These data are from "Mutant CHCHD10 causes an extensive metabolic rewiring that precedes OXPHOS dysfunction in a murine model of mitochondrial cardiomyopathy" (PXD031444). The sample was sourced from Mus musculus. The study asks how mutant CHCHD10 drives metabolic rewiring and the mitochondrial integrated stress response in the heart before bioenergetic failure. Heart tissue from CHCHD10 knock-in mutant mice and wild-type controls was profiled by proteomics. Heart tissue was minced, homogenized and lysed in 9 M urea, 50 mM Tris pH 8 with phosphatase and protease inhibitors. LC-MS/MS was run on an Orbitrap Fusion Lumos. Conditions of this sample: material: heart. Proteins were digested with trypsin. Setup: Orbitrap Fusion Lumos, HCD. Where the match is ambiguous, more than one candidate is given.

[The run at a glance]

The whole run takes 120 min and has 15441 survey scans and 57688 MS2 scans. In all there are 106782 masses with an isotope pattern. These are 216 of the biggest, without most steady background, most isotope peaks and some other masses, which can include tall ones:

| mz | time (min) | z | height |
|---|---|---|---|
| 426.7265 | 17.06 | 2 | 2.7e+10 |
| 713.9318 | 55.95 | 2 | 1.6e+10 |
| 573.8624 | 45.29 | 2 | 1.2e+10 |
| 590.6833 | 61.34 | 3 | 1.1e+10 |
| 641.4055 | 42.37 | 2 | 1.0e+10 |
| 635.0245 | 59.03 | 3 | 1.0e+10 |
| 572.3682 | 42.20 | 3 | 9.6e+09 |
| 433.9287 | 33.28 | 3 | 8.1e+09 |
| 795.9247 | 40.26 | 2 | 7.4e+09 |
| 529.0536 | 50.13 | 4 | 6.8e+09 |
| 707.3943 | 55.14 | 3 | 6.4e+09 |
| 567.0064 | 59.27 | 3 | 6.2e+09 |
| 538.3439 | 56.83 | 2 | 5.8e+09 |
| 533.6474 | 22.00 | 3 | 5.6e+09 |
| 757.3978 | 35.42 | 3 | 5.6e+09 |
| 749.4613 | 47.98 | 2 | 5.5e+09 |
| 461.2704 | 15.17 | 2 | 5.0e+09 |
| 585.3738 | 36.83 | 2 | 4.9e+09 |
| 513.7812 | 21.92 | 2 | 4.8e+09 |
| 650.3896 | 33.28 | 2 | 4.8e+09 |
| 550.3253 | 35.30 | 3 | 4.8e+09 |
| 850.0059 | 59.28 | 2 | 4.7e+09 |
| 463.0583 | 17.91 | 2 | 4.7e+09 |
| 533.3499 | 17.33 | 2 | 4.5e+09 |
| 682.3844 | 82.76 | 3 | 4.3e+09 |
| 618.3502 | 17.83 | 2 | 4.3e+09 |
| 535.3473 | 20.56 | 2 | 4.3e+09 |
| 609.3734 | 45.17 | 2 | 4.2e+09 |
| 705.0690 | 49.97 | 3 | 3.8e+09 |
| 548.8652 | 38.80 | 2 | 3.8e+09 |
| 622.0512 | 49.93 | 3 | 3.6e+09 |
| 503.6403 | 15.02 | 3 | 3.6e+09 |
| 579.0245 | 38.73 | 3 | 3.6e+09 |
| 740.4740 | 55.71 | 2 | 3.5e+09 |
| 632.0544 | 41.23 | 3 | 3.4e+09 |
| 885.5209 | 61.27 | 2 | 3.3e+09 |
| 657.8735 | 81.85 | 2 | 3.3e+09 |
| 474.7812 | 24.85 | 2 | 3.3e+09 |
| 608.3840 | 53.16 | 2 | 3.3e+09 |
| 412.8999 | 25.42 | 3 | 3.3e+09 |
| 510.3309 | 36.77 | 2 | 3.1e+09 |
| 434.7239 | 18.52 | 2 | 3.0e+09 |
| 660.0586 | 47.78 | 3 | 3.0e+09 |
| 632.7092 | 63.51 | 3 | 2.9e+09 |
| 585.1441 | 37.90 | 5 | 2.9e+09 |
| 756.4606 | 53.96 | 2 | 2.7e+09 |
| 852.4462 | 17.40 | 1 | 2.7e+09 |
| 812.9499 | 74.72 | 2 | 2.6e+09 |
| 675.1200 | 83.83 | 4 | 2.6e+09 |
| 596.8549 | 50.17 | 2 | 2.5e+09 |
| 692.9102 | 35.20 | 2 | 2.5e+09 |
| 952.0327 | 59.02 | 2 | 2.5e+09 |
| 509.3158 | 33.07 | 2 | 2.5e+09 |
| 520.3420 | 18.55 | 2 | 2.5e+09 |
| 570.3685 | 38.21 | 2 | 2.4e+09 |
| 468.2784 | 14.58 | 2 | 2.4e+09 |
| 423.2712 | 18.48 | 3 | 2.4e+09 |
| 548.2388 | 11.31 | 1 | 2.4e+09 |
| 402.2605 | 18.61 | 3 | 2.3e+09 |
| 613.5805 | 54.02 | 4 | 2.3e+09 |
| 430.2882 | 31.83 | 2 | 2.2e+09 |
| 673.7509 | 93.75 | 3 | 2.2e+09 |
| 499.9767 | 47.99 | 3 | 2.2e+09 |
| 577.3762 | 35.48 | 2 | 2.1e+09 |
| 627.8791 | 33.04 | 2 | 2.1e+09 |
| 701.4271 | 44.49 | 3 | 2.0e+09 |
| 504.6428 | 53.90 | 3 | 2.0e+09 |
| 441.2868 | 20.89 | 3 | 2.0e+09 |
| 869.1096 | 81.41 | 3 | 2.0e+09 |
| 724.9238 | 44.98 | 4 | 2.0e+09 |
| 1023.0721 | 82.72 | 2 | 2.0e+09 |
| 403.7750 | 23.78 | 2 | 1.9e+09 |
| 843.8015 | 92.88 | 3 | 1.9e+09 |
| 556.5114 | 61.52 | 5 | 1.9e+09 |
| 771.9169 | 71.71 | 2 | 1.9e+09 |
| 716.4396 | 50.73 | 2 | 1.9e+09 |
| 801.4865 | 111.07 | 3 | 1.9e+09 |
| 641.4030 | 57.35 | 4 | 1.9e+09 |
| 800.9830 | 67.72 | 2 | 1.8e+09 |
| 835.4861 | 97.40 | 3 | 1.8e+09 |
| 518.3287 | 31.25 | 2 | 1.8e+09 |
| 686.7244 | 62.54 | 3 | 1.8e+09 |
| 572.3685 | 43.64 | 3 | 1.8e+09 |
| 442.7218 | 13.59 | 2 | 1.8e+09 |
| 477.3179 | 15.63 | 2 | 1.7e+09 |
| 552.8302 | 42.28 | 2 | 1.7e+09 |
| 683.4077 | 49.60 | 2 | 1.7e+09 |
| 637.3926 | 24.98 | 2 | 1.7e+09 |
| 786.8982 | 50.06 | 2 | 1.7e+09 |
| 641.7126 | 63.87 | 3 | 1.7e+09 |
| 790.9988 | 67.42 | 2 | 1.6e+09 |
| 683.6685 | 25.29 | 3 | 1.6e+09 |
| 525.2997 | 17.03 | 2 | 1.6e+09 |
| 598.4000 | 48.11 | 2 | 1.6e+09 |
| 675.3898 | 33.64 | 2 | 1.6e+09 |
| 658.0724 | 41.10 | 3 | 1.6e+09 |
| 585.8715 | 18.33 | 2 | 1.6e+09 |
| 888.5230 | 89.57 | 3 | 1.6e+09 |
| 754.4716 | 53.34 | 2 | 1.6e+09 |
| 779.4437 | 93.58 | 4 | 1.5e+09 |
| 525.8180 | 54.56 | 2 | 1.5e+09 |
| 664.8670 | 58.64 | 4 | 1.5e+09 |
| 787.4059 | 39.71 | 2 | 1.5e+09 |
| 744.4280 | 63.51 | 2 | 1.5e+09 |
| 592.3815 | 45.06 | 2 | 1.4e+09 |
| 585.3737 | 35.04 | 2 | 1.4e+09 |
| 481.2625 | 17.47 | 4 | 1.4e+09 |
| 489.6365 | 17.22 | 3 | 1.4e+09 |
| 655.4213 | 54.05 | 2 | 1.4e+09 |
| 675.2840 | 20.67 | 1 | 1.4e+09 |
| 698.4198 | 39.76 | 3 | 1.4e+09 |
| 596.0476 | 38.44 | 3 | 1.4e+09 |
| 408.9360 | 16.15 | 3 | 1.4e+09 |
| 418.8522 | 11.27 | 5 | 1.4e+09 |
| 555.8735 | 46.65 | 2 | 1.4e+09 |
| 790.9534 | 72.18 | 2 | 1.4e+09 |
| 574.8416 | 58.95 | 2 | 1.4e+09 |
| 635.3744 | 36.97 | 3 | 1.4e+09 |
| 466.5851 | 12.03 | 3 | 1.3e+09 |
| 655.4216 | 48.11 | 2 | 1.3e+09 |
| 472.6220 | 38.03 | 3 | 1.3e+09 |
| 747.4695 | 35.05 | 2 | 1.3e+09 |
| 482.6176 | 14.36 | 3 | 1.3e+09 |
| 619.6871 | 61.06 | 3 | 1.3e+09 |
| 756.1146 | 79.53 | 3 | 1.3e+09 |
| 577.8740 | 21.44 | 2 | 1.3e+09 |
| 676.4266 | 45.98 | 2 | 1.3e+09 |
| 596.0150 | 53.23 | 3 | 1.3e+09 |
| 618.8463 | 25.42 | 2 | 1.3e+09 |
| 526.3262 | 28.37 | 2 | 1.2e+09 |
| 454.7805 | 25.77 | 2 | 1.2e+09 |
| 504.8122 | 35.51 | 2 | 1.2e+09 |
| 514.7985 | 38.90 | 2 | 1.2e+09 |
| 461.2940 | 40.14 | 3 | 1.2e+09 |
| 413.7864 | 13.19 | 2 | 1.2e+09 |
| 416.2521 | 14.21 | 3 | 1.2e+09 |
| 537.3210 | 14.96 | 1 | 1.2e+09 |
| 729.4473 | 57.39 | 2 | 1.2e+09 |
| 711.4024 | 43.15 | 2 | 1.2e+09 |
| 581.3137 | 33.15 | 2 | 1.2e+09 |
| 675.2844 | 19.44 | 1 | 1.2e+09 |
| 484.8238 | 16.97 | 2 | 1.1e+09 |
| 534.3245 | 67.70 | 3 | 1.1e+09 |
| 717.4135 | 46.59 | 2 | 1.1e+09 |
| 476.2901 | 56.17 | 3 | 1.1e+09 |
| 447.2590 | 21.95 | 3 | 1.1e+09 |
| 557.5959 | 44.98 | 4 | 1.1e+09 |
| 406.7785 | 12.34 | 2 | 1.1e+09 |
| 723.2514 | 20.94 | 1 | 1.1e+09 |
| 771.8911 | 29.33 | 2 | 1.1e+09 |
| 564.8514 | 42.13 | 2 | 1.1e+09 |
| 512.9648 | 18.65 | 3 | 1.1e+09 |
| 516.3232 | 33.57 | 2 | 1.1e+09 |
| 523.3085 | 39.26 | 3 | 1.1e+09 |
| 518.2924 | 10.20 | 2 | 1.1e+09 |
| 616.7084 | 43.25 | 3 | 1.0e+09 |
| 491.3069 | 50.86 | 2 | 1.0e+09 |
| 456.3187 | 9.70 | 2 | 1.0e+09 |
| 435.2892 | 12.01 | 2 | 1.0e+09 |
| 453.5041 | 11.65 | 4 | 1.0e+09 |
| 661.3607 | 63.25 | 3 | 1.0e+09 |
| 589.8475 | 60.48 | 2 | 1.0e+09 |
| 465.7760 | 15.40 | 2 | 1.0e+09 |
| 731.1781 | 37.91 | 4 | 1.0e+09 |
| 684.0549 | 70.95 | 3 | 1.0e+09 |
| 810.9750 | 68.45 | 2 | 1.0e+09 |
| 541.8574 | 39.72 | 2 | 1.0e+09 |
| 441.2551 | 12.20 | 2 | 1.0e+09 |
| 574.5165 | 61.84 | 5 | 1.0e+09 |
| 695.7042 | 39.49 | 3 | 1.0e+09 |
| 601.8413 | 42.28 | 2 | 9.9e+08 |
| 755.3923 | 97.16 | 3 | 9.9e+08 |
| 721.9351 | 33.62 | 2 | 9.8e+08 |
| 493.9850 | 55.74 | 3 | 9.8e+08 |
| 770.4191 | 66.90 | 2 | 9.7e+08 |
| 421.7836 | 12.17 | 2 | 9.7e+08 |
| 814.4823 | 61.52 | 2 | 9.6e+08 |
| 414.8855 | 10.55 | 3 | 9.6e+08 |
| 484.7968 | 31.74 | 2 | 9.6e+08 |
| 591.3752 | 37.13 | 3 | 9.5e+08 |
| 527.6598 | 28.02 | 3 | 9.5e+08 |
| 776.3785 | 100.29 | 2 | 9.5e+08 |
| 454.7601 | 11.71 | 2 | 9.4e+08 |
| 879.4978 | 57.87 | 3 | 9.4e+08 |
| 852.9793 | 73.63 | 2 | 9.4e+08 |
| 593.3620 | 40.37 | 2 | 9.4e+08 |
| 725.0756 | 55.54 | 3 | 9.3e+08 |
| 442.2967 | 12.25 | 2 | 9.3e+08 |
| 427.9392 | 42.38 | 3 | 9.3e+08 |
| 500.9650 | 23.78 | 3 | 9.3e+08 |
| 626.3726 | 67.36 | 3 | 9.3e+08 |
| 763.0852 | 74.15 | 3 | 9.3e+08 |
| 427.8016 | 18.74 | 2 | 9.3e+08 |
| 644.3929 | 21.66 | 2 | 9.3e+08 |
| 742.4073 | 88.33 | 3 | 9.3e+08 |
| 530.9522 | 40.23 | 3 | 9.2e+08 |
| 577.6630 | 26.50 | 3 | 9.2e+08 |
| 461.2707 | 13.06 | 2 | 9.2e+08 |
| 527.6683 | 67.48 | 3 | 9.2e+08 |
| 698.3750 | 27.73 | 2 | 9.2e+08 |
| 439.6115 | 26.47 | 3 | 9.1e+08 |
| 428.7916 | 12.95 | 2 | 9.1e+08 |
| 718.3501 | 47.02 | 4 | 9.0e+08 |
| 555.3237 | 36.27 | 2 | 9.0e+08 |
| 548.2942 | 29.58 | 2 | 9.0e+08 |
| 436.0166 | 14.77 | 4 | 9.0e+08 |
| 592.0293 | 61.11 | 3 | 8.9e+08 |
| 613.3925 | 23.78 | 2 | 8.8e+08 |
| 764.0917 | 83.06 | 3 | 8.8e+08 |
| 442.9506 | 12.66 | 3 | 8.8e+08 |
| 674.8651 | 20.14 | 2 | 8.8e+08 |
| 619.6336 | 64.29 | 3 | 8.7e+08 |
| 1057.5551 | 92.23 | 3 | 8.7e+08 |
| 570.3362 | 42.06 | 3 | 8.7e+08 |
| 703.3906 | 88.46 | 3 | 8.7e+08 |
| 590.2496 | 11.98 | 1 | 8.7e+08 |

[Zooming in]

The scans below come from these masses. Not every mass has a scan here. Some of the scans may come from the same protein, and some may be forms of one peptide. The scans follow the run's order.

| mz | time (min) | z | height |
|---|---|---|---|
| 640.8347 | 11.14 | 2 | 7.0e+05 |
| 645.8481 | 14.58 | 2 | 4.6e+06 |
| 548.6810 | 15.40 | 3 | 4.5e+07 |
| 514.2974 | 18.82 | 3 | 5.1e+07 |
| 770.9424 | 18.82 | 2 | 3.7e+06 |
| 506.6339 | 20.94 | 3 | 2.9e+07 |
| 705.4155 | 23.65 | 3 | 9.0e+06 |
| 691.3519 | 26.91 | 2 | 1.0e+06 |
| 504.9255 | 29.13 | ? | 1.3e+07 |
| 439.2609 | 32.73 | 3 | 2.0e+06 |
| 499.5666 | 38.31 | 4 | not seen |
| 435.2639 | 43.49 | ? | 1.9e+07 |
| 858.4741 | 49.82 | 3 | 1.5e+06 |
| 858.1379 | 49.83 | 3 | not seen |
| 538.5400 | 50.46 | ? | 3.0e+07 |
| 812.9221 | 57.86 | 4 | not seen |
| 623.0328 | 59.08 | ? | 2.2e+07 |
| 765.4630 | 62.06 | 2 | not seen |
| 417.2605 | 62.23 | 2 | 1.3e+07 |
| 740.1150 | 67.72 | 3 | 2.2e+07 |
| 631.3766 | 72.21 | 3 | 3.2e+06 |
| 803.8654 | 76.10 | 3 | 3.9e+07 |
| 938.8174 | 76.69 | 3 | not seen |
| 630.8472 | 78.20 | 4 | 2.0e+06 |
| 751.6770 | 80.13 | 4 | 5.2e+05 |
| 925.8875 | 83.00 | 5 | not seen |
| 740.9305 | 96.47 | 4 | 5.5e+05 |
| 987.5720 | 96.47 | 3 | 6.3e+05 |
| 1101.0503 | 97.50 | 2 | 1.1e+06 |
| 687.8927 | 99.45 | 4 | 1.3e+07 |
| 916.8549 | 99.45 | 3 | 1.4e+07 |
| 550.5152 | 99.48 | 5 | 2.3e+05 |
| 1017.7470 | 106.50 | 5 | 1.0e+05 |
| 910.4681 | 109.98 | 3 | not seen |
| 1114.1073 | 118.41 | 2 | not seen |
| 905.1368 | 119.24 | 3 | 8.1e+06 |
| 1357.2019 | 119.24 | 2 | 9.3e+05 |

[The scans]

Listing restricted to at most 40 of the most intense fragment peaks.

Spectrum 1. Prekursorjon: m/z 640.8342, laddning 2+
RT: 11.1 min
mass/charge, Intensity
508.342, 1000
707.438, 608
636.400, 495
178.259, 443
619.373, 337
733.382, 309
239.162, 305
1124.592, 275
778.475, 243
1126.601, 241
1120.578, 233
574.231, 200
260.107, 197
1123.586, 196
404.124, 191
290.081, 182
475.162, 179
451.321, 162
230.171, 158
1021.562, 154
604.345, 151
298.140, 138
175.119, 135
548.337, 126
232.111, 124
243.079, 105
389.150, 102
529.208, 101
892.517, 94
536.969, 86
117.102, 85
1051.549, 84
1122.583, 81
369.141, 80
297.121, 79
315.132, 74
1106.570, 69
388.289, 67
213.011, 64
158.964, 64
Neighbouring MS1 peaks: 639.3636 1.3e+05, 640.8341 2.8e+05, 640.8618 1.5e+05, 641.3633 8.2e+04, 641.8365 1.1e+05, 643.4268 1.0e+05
Annotation: no ion series assigned
Sequence: none found

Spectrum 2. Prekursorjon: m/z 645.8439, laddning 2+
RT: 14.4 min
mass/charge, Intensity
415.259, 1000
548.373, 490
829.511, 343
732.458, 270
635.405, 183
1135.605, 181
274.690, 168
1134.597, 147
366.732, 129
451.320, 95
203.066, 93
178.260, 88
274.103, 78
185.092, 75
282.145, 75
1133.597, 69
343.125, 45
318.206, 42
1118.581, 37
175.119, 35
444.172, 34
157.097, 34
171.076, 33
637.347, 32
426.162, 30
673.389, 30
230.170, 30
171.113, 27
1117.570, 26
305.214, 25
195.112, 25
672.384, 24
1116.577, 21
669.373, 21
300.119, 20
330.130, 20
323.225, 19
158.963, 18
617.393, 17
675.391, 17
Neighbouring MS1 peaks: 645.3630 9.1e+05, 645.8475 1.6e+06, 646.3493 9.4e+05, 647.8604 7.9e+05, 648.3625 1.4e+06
Annotation: 451.320: y1; 548.373: y2; 635.405: y3; 732.458: y4; 829.511: y5; 415.259: y5²⁺; 203.066: b2; 274.103: b3; 617.393: y3-H2O; 343.125: b4-H2O; 444.172: b5-H2O; 157.097: PS-CO internal; 185.092: PS internal; 195.112: PP internal; 282.145: PPS internal; 305.214: whole tag
Sequence: SDASTPPSPK[+304.2071]
Reliability: 0.90
From: Calnexin (Canx, P35564)

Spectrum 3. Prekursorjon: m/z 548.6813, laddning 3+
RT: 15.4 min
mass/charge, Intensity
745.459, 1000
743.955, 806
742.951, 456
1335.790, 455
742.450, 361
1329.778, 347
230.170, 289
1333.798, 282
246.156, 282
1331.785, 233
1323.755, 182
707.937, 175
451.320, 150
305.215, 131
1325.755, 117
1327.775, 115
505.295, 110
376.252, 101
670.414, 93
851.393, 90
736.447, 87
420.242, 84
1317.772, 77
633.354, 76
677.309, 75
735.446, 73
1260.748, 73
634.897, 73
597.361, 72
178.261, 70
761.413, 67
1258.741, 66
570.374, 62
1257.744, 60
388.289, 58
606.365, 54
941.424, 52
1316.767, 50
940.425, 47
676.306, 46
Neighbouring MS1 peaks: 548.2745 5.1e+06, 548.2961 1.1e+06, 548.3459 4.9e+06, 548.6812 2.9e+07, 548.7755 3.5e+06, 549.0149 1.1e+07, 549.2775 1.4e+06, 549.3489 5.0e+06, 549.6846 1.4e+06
Annotation: 451.320: y1; 570.374: y5²⁺; 505.295: b2; 633.354: b3; 761.413: b5; 597.361: b6²⁺; 305.215: whole tag
Sequence: [+304.2071]-EAQAGK[+304.2071]K[+304.2071]
Reliability: 0.45
Next best: [+304.2071]-AEQAGK[+304.2071]K[+304.2071] (confidence 0.05)
From: Fer-1-like protein 4 (Fer1l4, A3KGK3), if the peptide is right

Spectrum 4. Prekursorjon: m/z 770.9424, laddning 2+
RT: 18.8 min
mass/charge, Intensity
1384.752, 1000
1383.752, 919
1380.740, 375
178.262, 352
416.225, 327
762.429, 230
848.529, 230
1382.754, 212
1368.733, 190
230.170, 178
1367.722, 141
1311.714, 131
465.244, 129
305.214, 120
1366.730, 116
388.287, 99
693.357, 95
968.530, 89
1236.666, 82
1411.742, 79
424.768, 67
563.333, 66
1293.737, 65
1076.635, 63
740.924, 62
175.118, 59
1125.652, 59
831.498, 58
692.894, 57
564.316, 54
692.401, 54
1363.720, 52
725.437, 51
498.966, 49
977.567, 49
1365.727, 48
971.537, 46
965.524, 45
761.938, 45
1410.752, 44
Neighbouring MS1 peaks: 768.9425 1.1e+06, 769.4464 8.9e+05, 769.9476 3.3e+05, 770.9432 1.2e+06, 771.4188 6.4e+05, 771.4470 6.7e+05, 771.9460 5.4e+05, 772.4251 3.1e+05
Annotation: 175.118: y1; 416.225: y4; 848.529: y5; 424.768: y5²⁺; 977.567: y6; 1076.635: y7; 465.244: b1; 564.316: b2; 693.357: b3; 1125.652: b4; 563.333: b4²⁺; 831.498: y5-NH3; 761.938: parent-H2O²⁺; 762.429: parent-NH3²⁺; 305.214: whole tag
Sequence: [+304.2071]-C[+57.0215]VEK[+304.2071]PGSR
Reliability: 0.99
From: Mitochondrial import inner membrane translocase subunit Tim8 B (Timm8b, P62077)

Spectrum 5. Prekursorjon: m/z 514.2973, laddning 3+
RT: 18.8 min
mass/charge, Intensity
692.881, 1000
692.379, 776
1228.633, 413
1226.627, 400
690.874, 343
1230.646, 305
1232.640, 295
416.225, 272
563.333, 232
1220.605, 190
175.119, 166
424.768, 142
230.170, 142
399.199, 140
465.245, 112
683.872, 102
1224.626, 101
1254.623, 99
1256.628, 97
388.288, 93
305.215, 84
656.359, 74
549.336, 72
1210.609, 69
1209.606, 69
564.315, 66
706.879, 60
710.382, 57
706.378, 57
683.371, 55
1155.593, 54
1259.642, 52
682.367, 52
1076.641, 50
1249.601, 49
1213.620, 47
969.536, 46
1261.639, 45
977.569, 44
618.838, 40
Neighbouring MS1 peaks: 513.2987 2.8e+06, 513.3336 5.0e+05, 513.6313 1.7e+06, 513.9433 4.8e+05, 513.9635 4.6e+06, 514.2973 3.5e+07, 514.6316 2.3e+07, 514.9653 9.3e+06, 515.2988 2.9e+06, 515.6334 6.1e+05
Same neutral mass as scan 4, in a different charge state and at about the same time. Shared peaks include scan 4's b1, b2, b4²⁺, y1, y4, y5²⁺, y6 and y7.
Annotation: 175.119: y1; 416.225: y4; 424.768: y5²⁺; 977.569: y6; 1076.641: y7; 465.245: b1; 564.315: b2; 563.333: b4²⁺; 399.199: y4-NH3; 305.215: whole tag
Sequence: [+304.2071]-C[+57.0215]VEK[+304.2071]PGSR
Reliability: 0.99
From: Mitochondrial import inner membrane translocase subunit Tim8 B (Timm8b, P62077)

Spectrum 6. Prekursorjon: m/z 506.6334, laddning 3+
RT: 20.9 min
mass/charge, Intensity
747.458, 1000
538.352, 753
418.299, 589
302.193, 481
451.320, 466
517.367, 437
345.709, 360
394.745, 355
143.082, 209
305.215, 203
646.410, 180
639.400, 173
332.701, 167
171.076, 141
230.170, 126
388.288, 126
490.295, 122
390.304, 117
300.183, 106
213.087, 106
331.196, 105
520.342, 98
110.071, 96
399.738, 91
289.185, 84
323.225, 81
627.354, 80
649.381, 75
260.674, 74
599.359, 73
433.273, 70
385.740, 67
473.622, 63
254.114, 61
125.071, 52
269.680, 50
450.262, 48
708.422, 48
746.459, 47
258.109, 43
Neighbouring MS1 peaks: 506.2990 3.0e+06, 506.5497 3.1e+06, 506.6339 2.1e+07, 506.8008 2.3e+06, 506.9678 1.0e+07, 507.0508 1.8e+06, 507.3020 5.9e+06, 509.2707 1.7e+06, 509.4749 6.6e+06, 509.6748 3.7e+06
Annotation: no ion series assigned
Sequence: unidentified

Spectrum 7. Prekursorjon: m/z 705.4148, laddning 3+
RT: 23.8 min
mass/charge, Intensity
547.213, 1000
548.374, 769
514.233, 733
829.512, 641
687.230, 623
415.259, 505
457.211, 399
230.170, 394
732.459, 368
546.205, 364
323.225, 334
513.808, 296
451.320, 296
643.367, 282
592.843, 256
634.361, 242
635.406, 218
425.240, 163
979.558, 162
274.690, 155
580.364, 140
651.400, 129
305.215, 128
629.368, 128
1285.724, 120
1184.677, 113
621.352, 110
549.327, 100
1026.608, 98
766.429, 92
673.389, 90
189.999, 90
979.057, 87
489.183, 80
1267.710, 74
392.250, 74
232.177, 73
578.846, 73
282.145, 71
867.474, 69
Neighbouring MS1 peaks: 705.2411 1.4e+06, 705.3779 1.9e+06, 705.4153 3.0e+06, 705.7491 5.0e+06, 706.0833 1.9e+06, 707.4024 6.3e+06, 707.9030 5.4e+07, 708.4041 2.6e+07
Compared with scan 2, this peptide measures about 823.55 Da heavier. The peaks in common include that scan's y1, y2, y3, y4, y5 and y5²⁺. Shifted by that mass: scan 2's b2 to 1026.608 (b4 here).
Annotation: 451.320: y1; 548.374: y2; 274.690: y2²⁺; 635.406: y3; 732.459: y4; 829.512: y5; 415.259: y5²⁺; 392.250: b1; 1026.608: b4; 513.808: b4²⁺; 549.327: b5²⁺; 1184.677: b6; 592.843: b6²⁺; 1285.724: b7; 643.367: b7²⁺; 1267.710: b7-H2O; 634.361: b7-H2O²⁺; 282.145: PPS internal; 305.215: whole tag
Sequence: [+304.2071]-SK[+304.2071]SDASTPPSPK[+304.2071]
Reliability: 0.99
From: Calnexin (Canx, P35564)

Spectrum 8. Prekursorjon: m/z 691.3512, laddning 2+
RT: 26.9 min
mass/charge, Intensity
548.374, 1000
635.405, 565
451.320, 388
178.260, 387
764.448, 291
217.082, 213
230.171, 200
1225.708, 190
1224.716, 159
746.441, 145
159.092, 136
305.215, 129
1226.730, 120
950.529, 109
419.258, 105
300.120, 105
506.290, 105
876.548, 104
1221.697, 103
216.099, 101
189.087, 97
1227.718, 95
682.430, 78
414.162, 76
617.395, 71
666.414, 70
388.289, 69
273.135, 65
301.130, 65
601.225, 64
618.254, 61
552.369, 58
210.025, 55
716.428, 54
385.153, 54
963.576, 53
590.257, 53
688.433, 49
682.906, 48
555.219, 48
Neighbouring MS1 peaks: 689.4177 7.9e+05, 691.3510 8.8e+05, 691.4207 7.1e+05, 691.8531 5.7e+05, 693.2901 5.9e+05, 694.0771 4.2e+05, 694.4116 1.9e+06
Annotation: 451.320: y1; 548.374: y2; 635.405: y3; 764.448: y4; 950.529: y5; 217.082: b2; 618.254: b5; 617.395: y3-H2O; 746.441: y4-H2O; 300.120: b3-H2O; 414.162: b4-H2O; 601.225: b5-NH3; 189.087: a2; 590.257: a5; 216.099: TN internal; 273.135: NW-CO internal; 301.130: NW internal; 159.092: Imm-W; 305.215: whole tag
Sequence: SETNWESPK[+304.2071]
Reliability: 0.99
From: Protein LYRIC (Mtdh, Q80WJ7)

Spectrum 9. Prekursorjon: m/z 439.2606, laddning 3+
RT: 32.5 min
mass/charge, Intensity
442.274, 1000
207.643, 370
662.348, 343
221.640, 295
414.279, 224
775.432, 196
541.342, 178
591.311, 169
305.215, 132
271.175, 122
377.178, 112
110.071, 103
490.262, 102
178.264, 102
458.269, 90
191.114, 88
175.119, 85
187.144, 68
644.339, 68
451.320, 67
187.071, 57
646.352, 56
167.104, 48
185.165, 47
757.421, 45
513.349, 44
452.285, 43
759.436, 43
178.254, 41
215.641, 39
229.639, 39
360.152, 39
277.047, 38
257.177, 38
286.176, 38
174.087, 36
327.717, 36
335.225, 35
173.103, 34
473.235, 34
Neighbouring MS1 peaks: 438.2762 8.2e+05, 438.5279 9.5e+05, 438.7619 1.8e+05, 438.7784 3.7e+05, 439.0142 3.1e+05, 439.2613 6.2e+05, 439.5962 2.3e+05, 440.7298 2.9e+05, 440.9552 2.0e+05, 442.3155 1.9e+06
Annotation: 175.119: y1; 662.348: y6; 775.432: y7; 442.274: b1; 221.640: b1²⁺; 541.342: b2; 271.175: b2²⁺; 327.717: b3²⁺; 644.339: y6-H2O; 757.421: y7-H2O; 414.279: a1; 513.349: a2; 110.071: Imm-H; 305.215: whole tag
Sequence: [+304.2071]-HVITLGSER
Reliability: 0.95
From: Actin-like 11 (Actl11, Q9D5V1)

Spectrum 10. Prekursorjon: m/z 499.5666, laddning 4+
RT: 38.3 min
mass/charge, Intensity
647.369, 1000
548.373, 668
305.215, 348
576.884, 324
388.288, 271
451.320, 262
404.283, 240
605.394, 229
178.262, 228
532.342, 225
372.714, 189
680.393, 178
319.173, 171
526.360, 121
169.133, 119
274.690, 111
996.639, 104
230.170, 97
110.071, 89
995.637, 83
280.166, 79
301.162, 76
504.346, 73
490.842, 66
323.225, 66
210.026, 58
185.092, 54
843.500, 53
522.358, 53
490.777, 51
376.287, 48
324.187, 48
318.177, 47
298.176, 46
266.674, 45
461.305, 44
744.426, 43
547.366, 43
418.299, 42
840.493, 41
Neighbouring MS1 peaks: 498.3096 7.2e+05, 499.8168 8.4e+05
Annotation: 451.320: y1; 548.373: y2; 274.690: y2²⁺; 490.842: y3²⁺; 526.360: y4²⁺; 576.884: y5²⁺; 404.283: b1; 532.342: b2; 647.369: b3; 744.426: b4; 376.287: a1; 504.346: a2; 280.166: PVT-H2O internal; 298.176: PVT internal; 605.394: TAK[+304.2071] internal; 305.215: whole tag
Sequence: [+304.2071]-VQDPVTAK[+304.2071]PK[+304.2071]
Reliability: 0.99
From: Bifunctional methylenetetrahydrofolate dehydrogenase/cyclohydrolase, mitochondrial (Mthfd2, P18155)

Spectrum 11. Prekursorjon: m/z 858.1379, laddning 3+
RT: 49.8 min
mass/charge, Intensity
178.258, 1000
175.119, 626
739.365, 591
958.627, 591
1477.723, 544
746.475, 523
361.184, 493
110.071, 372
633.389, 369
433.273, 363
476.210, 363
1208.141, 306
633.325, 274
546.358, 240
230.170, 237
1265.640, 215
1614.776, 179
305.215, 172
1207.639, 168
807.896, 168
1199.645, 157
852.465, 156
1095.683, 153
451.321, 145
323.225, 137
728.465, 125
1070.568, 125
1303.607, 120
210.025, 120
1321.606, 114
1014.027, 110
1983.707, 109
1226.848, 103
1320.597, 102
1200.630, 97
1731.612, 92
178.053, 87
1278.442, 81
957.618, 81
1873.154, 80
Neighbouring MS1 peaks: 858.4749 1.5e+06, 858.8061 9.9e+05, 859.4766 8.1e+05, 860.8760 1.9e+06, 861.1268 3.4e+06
Annotation: 175.119: y1; 361.184: y3; 476.210: y4; 1265.640: y8; 633.325: y8²⁺; 1477.723: y10; 739.365: y10²⁺; 1614.776: y11; 807.896: y11²⁺; 1014.027: y15²⁺; 1070.568: y16²⁺; 433.273: b1; 546.358: b2; 633.389: b3; 746.475: b4; 958.627: b6; 1095.683: b7; 1199.645: b16²⁺; 728.465: b4-H2O; 852.465: parent-NH3³⁺; 110.071: Imm-H; 305.215: whole tag
Sequence: [+304.2071]-QLSILVHPDK[+304.2071]NQDDADR
Reliability: 0.99
From: DnaJ homolog subfamily C member 8 (Dnajc8, Q6NZB0)

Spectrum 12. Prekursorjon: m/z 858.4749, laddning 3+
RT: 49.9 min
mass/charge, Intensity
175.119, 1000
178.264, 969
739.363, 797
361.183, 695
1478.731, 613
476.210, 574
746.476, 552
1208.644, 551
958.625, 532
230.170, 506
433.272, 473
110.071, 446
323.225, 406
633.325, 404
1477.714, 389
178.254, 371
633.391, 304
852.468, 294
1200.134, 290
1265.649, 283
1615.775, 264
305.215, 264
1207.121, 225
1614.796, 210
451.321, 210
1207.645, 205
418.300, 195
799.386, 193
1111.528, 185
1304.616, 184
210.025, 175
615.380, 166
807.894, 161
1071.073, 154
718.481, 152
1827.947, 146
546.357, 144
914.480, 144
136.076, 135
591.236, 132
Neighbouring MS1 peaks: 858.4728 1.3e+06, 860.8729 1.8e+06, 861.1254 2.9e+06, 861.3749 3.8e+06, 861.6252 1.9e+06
Annotation: 175.119: y1; 361.183: y3; 476.210: y4; 591.236: y5; 1265.649: y8; 633.325: y8²⁺; 1477.714: y10; 739.363: y10²⁺; 807.894: y11²⁺; 433.272: b1; 546.357: b2; 633.391: b3; 746.476: b4; 958.625: b6; 799.386: y11-NH3²⁺; 615.380: b3-H2O; 718.481: a4; 852.468: parent-NH3³⁺; 110.071: Imm-H; 305.215: whole tag
Sequence: [+304.2071]-QLSILVHPDK[+304.2071]NQDDADR as its M+1 isotope
Reliability: 0.99
From: DnaJ homolog subfamily C member 8 (Dnajc8, Q6NZB0)

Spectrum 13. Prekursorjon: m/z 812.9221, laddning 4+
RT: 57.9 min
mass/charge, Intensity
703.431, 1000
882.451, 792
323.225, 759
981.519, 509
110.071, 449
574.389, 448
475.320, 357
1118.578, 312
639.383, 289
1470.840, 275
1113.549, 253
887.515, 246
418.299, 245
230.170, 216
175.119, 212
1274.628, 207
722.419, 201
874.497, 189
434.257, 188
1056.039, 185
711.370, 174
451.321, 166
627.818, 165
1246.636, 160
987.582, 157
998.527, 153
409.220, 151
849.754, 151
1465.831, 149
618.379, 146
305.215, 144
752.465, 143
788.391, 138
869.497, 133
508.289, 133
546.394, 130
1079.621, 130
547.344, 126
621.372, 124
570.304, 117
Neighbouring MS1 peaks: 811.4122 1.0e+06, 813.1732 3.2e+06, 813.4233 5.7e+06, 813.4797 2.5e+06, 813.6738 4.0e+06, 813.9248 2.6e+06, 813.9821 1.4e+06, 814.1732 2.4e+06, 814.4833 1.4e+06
Annotation: 175.119: y1; 409.220: y3; 508.289: y4; 621.372: y5; 722.419: y6; 882.451: y7; 981.519: y8; 1118.578: y9; 1246.636: y10; 418.299: b1; 110.071: Imm-H; 305.215: whole tag
Sequence: [+304.2071]-LVDLGLEPSESDC[+57.0215]IAVQHVC[+57.0215]TIVSFR
Reliability: 0.90
From: Hexokinase HKDC1 (Hkdc1, Q91W97)

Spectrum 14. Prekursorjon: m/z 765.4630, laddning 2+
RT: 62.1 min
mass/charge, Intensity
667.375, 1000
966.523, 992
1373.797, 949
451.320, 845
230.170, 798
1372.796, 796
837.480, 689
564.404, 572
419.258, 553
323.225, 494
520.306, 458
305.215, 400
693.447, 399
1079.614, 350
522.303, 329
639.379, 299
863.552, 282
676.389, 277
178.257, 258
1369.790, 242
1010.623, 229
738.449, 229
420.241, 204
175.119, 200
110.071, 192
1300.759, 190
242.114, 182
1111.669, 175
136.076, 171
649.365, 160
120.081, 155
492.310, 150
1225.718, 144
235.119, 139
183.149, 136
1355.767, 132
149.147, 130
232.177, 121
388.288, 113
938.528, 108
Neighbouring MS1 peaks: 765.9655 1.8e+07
Annotation: 451.320: y1; 564.404: y2; 693.447: y3; 1010.623: y6; 1111.669: y7; 419.258: b2; 520.306: b3; 837.480: b6; 966.523: b7; 1079.614: b8; 492.310: a3; 938.528: a7; 120.081: Imm-F; 305.215: whole tag
Sequence: [+304.2071]-GGTGLFELK[+304.2071]
Reliability: 0.99
From: DNA-directed RNA polymerase I subunit RPA1 (Polr1a, O35134)

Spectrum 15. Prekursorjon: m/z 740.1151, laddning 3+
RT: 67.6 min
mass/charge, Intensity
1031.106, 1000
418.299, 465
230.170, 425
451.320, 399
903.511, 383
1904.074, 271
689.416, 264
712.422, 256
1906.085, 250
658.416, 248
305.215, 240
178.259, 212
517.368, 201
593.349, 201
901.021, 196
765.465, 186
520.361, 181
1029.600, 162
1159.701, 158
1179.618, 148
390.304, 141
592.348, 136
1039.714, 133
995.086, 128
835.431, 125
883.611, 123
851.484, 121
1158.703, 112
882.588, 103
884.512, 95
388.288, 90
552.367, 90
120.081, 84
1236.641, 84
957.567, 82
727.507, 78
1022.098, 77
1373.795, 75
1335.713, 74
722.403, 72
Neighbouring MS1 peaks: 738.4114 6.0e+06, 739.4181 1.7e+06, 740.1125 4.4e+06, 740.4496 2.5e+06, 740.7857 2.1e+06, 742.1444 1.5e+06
Annotation: 451.320: y1; 1039.714: y4; 520.361: y4²⁺; 658.416: y6²⁺; 765.465: y8²⁺; 851.484: y10²⁺; 901.021: y11²⁺; 418.299: b1; 517.368: b2; 689.416: b4; 903.511: b6; 1179.618: b8; 1236.641: b9; 1335.713: b10; 884.512: b11²⁺; 390.304: a1; 120.081: Imm-F; 305.215: whole tag
Sequence: [+304.2071]-LVGDVDFEGVK[+304.2071]K[+304.2071]
Reliability: 0.99
From: Bifunctional methylenetetrahydrofolate dehydrogenase/cyclohydrolase, mitochondrial (Mthfd2, P18155)

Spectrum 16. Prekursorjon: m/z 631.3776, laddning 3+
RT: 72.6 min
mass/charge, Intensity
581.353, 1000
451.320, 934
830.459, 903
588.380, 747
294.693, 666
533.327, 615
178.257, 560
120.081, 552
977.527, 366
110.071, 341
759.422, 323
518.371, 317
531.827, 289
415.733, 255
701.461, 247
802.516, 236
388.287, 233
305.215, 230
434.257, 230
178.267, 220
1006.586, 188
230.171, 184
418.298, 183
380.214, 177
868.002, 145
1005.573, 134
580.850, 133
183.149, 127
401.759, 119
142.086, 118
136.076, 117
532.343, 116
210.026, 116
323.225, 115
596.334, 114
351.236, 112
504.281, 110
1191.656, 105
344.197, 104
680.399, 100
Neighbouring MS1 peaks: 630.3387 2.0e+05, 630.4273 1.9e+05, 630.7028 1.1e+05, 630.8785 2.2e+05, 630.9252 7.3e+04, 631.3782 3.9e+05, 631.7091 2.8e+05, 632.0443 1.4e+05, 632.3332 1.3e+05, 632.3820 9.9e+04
Annotation: 451.320: y1; 588.380: y2; 294.693: y2²⁺; 701.461: y3; 351.236: y3²⁺; 802.516: y4; 401.759: y4²⁺; 680.399: y9²⁺; 434.257: b1; 533.327: b2; 759.422: b4; 830.459: b5; 977.527: b6; 1191.656: b8; 110.071: Imm-H; 120.081: Imm-F; 305.215: whole tag
Sequence: [+304.2071]-EVPEAFLTLHK[+304.2071]
Reliability: 0.99
From: Alpha-ketoglutarate-dependent dioxygenase FTO (Fto, Q8BGW1)

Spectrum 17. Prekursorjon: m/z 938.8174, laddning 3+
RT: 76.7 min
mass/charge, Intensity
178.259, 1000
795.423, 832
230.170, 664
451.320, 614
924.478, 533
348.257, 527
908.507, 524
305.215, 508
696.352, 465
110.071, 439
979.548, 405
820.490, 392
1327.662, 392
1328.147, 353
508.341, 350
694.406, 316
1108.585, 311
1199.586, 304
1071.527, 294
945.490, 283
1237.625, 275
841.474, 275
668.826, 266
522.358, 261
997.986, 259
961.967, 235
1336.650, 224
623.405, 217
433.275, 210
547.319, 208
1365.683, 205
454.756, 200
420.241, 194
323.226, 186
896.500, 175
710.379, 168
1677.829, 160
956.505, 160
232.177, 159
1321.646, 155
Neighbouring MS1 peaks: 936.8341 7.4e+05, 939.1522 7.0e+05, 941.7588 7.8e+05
Annotation: 451.320: y1; 508.341: y2; 694.406: y4; 841.474: y5; 956.505: y6; 1071.527: y7; 1199.586: y8; 1336.650: y9; 668.826: y9²⁺; 420.241: b1; 696.352: b3; 795.423: b4; 908.507: b5; 979.548: b6; 1108.585: b7; 1237.625: b8; 1365.683: b9; 110.071: Imm-H; 305.215: whole tag
Sequence: [+304.2071]-DFEVIAEEQIHQDDFGEGK[+304.2071]
Reliability: 0.90
From: Elongator complex protein 1 (Elp1, Q7TT37)

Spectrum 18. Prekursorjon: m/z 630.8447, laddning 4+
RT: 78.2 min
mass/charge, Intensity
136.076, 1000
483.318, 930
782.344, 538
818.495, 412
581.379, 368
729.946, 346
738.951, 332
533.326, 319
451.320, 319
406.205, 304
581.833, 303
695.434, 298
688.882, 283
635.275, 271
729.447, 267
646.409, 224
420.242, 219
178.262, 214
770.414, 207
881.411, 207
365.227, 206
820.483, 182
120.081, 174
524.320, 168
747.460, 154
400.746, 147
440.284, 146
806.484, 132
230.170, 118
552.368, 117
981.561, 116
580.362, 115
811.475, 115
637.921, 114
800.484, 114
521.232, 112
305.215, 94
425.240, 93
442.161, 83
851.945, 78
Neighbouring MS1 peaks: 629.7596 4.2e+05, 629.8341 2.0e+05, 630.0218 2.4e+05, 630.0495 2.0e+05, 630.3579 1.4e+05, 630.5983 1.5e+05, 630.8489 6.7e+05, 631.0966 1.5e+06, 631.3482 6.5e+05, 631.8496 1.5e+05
Annotation: 406.205: y4; 521.232: y5; 635.275: y6; 782.344: y7; 881.411: y8; 420.242: b1; 533.326: b2; 483.318: b3²⁺; 581.379: b5²⁺; 637.921: b6²⁺; 695.434: b7²⁺; 738.951: b8²⁺; 820.483: b9²⁺; 729.946: b8-H2O²⁺; 811.475: b9-H2O²⁺; 425.240: PVLD internal; 120.081: Imm-F; 136.076: Imm-Y; 305.215: whole tag
Sequence: [+304.2071]-DLK[+304.2071]PVLDSYVFNDGSSR
Reliability: 0.99
From: Tumor susceptibility gene 101 protein (Tsg101, Q61187)

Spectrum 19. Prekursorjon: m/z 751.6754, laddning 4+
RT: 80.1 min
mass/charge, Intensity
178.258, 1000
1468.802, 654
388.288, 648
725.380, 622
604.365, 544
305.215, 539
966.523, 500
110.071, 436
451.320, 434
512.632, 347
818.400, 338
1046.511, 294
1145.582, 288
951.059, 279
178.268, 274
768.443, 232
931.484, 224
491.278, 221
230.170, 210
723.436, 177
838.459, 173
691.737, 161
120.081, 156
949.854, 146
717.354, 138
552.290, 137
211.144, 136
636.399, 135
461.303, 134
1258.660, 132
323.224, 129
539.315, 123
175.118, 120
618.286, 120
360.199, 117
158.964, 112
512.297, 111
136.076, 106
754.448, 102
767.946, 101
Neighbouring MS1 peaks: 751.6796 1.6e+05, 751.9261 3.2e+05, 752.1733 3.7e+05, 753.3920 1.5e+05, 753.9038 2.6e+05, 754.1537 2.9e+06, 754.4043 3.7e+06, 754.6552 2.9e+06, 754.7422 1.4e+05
Annotation: 175.118: y1; 360.199: y3; 618.286: y5; 717.354: y6; 818.400: y7; 931.484: y8; 1046.511: y9; 1145.582: y10; 1258.660: y11; 1468.802: y13; 951.059: y14²⁺; 539.315: b2; 725.380: b4; 838.459: b5; 966.523: b6; 552.290: b7²⁺; 768.443: b8²⁺; 512.632: b8³⁺; 691.737: b13³⁺; 211.144: PL internal; 110.071: Imm-H; 120.081: Imm-F; 305.215: whole tag
Sequence: [+304.2071]-SFADLQHK[+304.2071]PLLVDLTVEEGQR
Reliability: 0.99
From: Traf2 and NCK-interacting protein kinase (Tnik, P83510)

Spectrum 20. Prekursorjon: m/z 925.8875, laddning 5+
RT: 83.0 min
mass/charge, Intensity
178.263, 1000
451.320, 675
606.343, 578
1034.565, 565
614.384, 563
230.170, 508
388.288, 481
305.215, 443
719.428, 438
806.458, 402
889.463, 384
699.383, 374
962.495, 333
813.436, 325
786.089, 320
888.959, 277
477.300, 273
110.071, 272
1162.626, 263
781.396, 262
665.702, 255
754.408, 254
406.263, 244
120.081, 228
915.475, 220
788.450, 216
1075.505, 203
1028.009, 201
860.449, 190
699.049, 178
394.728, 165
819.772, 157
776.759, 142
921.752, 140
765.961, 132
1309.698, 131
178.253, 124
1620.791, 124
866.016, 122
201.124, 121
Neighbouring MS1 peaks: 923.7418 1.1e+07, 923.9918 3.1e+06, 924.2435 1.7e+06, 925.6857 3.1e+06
Annotation: 451.320: y1; 614.384: y2; 915.475: y5; 1075.505: y6; 754.408: y7²⁺; 860.449: y9²⁺; 888.959: y10²⁺; 962.495: y11²⁺; 1028.009: y12²⁺; 406.263: b1; 477.300: b2; 606.343: b3; 719.428: b4; 806.458: b5; 1034.565: b7; 1162.626: b8; 1309.698: b9; 781.396: b11²⁺; 699.049: b13³⁺; 788.450: b5-H2O; 201.124: LS internal; 110.071: Imm-H; 120.081: Imm-F; 305.215: whole tag; 699.383: b13³⁺ M+1; 889.463: y10²⁺ M+1
Sequence: [+304.2071]-TAELSLDQFHDK[+304.2071]TPYTIMFGPDK[+304.2071]C[+57.0215]GEDYK[+304.2071] as its M+2 isotope
Reliability: 0.99
From: Calnexin (Canx, P35564)

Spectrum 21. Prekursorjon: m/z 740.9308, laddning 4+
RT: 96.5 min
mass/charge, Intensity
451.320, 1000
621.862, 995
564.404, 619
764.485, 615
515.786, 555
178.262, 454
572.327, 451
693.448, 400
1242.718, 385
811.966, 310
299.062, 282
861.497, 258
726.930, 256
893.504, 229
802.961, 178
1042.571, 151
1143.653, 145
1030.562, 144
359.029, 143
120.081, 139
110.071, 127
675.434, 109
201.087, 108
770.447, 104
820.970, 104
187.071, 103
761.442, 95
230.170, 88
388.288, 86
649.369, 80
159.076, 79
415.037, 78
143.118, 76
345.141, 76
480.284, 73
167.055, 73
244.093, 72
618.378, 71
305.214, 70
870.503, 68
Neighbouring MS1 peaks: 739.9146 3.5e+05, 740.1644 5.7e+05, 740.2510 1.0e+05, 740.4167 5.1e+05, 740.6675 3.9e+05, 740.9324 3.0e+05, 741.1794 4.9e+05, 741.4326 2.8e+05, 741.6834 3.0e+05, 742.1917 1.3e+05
Annotation: 451.320: y1; 564.404: y2; 693.448: y3; 764.485: y4; 618.378: b3; 893.504: b5; 1030.562: b6; 515.786: b6²⁺; 1143.653: b7; 572.327: b7²⁺; 1242.718: b8; 621.862: b8²⁺; 726.930: b10²⁺; 770.447: b11²⁺; 820.970: b12²⁺; 870.503: b13²⁺; 1042.571: b17²⁺; 675.434: y3-H2O; 802.961: y13-NH3²⁺; 761.442: b11-H2O²⁺; 811.966: b12-H2O²⁺; 861.497: b13-H2O²⁺; 159.076: TG internal; 187.071: GE internal; 201.087: AE internal; 244.093: GEG internal; 345.141: TGEG internal; 110.071: Imm-H; 120.081: Imm-F; 305.214: whole tag
Sequence: [+304.2071]-ALEFQHIVPISTVTGEGIAELK[+304.2071]
Reliability: 0.99
From: GTP-binding protein 10 (Gtpbp10, Q8K013)

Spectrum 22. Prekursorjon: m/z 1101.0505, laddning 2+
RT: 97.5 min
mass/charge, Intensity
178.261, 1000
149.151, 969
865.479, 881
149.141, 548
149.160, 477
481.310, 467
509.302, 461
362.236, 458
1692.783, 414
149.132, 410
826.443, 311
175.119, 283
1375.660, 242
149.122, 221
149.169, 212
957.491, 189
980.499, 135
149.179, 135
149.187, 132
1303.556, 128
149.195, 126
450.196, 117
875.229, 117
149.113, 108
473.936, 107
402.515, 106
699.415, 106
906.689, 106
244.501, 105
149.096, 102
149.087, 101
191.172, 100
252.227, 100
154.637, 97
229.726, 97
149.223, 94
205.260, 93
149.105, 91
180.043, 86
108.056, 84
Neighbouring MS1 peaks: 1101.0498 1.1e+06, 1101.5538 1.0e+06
Annotation: 175.119: y1; 865.479: y7; 980.499: y8; 1375.660: y11; 1692.783: y14; 362.236: b1; 509.302: b2; 826.443: b5; 957.491: b6; 450.196: y3-NH3; 481.310: a2
Sequence: [+304.2071]-GFPGYMYTDLATIYER
Reliability: 0.90
From: V-type proton ATPase subunit B, brain isoform (Atp6v1b2, P62814) (or a close relative)

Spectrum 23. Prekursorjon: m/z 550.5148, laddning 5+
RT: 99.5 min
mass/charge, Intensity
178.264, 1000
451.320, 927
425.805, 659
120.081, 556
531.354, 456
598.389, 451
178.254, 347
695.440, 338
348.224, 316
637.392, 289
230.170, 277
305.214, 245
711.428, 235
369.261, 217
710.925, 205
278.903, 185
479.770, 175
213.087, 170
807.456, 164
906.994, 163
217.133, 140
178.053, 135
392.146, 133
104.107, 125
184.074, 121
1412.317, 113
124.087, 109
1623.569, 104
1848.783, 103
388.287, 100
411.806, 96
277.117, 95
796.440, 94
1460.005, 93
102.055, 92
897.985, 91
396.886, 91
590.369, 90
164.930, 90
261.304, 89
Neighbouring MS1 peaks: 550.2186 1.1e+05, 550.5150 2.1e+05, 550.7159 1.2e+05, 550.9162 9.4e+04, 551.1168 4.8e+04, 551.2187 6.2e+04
Annotation: 451.320: y1; 598.389: y2; 695.440: y3; 348.224: y3²⁺; 369.261: b1²⁺; 425.805: b2²⁺; 531.354: b4²⁺; 637.392: b6²⁺; 710.925: b7²⁺; 807.456: y4-NH3; 897.985: b10-NH3²⁺; 213.087: PD internal; 277.117: FE internal; 392.146: FED internal; 102.055: Imm-E; 120.081: Imm-F; 305.214: whole tag; 711.428: b7²⁺ M+1
Sequence: [+304.2071]-K[+304.2071]IPNPDFFEDLEPFK[+304.2071]
Reliability: 0.99
From: Calnexin (Canx, P35564)

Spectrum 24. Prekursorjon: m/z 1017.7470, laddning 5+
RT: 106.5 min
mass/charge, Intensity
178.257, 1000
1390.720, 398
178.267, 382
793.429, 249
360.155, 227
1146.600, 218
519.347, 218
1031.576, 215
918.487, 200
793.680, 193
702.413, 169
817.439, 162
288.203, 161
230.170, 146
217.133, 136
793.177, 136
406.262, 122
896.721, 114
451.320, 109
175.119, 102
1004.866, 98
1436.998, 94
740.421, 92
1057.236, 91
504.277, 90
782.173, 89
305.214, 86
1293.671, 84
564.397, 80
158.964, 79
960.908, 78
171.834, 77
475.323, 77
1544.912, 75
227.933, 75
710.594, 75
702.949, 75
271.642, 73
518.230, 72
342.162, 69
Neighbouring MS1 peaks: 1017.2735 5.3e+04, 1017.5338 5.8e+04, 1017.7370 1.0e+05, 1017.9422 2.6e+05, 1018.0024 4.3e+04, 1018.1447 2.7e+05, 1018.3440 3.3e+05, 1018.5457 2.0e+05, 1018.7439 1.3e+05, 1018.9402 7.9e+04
Annotation: 175.119: y1; 288.203: y2; 504.277: y4; 702.413: y6; 817.439: y7; 918.487: y8; 1031.576: y9; 1146.600: y10; 1293.671: y11; 1390.720: y12; 406.262: b1; 519.347: b2; 793.429: b14³⁺; 1057.236: b18³⁺; 360.155: PFD internal; 305.214: whole tag
Sequence: [+304.2071]-TLPVQQK[+304.2071]PDC[+57.0215]RPYWEK[+304.2071]DDPSMPLPFDLTDVVSELR
Reliability: 0.90
From: Alpha-ketoglutarate-dependent dioxygenase FTO (Fto, Q8BGW1)

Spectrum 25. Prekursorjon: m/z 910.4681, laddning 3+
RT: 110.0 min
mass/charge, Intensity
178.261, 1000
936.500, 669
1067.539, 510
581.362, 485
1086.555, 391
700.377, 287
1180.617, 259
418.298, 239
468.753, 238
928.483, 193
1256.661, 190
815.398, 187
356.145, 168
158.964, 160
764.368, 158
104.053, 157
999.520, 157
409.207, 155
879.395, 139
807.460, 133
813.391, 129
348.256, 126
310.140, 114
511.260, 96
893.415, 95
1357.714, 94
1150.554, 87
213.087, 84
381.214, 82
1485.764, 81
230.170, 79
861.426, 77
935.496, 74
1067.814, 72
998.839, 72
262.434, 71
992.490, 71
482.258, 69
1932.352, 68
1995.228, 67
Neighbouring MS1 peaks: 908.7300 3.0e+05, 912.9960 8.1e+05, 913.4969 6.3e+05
Annotation: 764.368: y7; 879.395: y8; 992.490: y9; 1150.554: y11; 418.298: b1; 581.362: b2; 807.460: b4; 936.500: b5; 1067.539: b6; 1180.617: b7; 700.377: y7-CH4SO; 815.398: y8-CH4SO; 928.483: y9-CH4SO; 999.520: y10-CH4SO; 1086.555: y11-CH4SO; 1256.661: y13-CH4SO; 1357.714: y14-CH4SO; 1485.764: y15-CH4SO; 356.145: PEE internal; 104.053: Imm-M
Sequence: [+304.2071]-IYPEEMIQTGISAIDGM[+15.9949]NSIAR
Reliability: 0.90
From: V-type proton ATPase subunit B, brain isoform (Atp6v1b2, P62814)

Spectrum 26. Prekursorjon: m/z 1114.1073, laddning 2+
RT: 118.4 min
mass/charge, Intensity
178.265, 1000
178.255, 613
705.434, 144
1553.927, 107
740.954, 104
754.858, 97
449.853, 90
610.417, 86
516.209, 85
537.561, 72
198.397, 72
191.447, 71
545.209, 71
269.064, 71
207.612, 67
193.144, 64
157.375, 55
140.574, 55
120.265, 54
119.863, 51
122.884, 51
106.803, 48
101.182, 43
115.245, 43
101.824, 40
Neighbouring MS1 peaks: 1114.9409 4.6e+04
Annotation: no ion series assigned
Sequence: unidentified

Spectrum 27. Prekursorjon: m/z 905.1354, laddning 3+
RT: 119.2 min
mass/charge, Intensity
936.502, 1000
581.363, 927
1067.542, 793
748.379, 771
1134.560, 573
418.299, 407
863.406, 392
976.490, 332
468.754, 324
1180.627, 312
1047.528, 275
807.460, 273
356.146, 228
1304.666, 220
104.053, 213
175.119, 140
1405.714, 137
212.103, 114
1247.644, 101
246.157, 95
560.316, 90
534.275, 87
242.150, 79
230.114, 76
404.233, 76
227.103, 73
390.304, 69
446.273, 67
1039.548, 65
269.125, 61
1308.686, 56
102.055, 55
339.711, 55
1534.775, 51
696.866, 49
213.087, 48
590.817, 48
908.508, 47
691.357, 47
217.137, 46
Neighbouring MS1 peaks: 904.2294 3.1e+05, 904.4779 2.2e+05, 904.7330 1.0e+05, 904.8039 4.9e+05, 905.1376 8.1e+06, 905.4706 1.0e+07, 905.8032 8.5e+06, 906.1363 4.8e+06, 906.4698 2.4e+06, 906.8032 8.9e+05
Compared with scan 25, the neutral mass is about 16.00 Da lighter. The peaks in common include scan 25's b1, b2, b4, b5, b6 and b7. Shifted by that mass: scan 25's y7 to 748.379, y8 to 863.406, y9 to 976.490, y11 to 1134.560.
Annotation: 175.119: y1; 246.157: y2; 446.273: y4; 560.316: y5; 691.357: y6; 748.379: y7; 863.406: y8; 976.490: y9; 1047.528: y10; 1134.560: y11; 1247.644: y12; 1304.666: y13; 1405.714: y14; 418.299: b1; 581.363: b2; 807.460: b4; 936.502: b5; 1067.542: b6; 1180.627: b7; 1308.686: b8; 390.304: a1; 908.508: a5; 1039.548: a6; 212.103: QT-H2O internal; 227.103: PE internal; 230.114: QT internal; 242.150: IQ internal; 356.146: PEE internal; 102.055: Imm-E; 104.053: Imm-M
Sequence: [+304.2071]-IYPEEMIQTGISAIDGMNSIAR
Reliability: 0.99
From: V-type proton ATPase subunit B, brain isoform (Atp6v1b2, P62814)

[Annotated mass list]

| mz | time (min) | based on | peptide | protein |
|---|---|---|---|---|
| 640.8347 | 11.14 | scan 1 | unknown | - |
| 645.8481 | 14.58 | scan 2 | SDASTPPSPK[+304.2071] | Canx |
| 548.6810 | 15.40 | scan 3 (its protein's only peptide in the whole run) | [+304.2071]-EAQAGK[+304.2071]K[+304.2071] (only a guess) | Fer1l4, if the peptide is right (rests on one peptide) |
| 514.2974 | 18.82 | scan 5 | [+304.2071]-C[+57.0215]VEK[+304.2071]PGSR | Timm8b |
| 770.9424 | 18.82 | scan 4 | [+304.2071]-C[+57.0215]VEK[+304.2071]PGSR | Timm8b |
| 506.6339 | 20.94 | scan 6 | unknown | - |
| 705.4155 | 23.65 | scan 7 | [+304.2071]-SK[+304.2071]SDASTPPSPK[+304.2071] | Canx |
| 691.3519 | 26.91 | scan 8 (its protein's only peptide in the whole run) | SETNWESPK[+304.2071] | Mtdh (rests on one peptide) |
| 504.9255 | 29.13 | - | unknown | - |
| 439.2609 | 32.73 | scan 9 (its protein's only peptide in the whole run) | [+304.2071]-HVITLGSER | Actl11 (rests on one peptide) |
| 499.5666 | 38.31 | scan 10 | [+304.2071]-VQDPVTAK[+304.2071]PK[+304.2071] | Mthfd2 |
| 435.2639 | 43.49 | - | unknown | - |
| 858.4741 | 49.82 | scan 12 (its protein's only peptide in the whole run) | [+304.2071]-QLSILVHPDK[+304.2071]NQDDADR as its M+1 isotope | Dnajc8 (rests on one peptide) |
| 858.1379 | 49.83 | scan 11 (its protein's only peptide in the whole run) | [+304.2071]-QLSILVHPDK[+304.2071]NQDDADR | Dnajc8 (rests on one peptide) |
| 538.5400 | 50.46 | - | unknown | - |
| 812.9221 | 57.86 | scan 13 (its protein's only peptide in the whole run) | [+304.2071]-LVDLGLEPSESDC[+57.0215]IAVQHVC[+57.0215]TIVSFR | Hkdc1 (rests on one peptide) |
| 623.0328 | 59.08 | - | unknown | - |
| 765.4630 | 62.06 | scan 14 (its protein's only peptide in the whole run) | [+304.2071]-GGTGLFELK[+304.2071] | Polr1a (rests on one peptide) |
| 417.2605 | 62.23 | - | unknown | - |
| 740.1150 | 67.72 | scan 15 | [+304.2071]-LVGDVDFEGVK[+304.2071]K[+304.2071] | Mthfd2 |
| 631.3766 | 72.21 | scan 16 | [+304.2071]-EVPEAFLTLHK[+304.2071] | Fto |
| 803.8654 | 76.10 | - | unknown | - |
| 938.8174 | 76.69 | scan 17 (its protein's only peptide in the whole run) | [+304.2071]-DFEVIAEEQIHQDDFGEGK[+304.2071] | Elp1 (rests on one peptide) |
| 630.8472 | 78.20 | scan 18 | [+304.2071]-DLK[+304.2071]PVLDSYVFNDGSSR | Tsg101 |
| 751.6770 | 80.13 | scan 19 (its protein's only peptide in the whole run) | [+304.2071]-SFADLQHK[+304.2071]PLLVDLTVEEGQR | Tnik (rests on one peptide) |
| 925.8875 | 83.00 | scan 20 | [+304.2071]-TAELSLDQFHDK[+304.2071]TPYTIMFGPDK[+304.2071]C[+57.0215]GEDYK[+304.2071] as its M+2 isotope | Canx |
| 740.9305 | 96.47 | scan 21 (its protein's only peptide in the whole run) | [+304.2071]-ALEFQHIVPISTVTGEGIAELK[+304.2071] | Gtpbp10 (rests on one peptide) |
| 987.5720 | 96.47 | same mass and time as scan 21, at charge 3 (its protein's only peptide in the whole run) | [+304.2071]-ALEFQHIVPISTVTGEGIAELK[+304.2071] | Gtpbp10 (rests on one peptide) |
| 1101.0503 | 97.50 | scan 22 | [+304.2071]-GFPGYMYTDLATIYER | Atp6v1b2 (or a close relative) |
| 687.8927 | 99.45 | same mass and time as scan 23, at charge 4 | [+304.2071]-K[+304.2071]IPNPDFFEDLEPFK[+304.2071] | Canx |
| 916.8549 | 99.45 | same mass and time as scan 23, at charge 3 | [+304.2071]-K[+304.2071]IPNPDFFEDLEPFK[+304.2071] | Canx |
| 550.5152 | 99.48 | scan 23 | [+304.2071]-K[+304.2071]IPNPDFFEDLEPFK[+304.2071] | Canx |
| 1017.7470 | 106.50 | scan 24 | [+304.2071]-TLPVQQK[+304.2071]PDC[+57.0215]RPYWEK[+304.2071]DDPSMPLPFDLTDVVSELR | Fto |
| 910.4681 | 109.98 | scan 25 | [+304.2071]-IYPEEMIQTGISAIDGM[+15.9949]NSIAR | Atp6v1b2 |
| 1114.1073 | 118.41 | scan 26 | unknown | - |
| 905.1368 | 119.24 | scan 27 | [+304.2071]-IYPEEMIQTGISAIDGMNSIAR | Atp6v1b2 |
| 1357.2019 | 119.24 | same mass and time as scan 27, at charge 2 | [+304.2071]-IYPEEMIQTGISAIDGMNSIAR | Atp6v1b2 |

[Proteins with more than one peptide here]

- Scans 2, 7, 20 and 23: 4 peptides of Calnexin (Canx, P35564). These scans cover residues 47-58, 172-200 and 402-416 of its 591 residues.
- Scans 10 and 15: 2 peptides of Bifunctional methylenetetrahydrofolate dehydrogenase/cyclohydrolase, mitochondrial (Mthfd2, P18155). These scans cover residues 279-300 of its 350 residues.
- Scans 16 and 24: 2 peptides of Alpha-ketoglutarate-dependent dioxygenase FTO (Fto, Q8BGW1). These scans cover residues 64-74 and 460-494 of its 502 residues.
- Scans 22, 25 and 27: 2 peptides of V-type proton ATPase subunit B, brain isoform (Atp6v1b2, P62814). These scans cover residues 164-185 and 322-337 of its 511 residues. 1 of the peptides could also come from a close relative.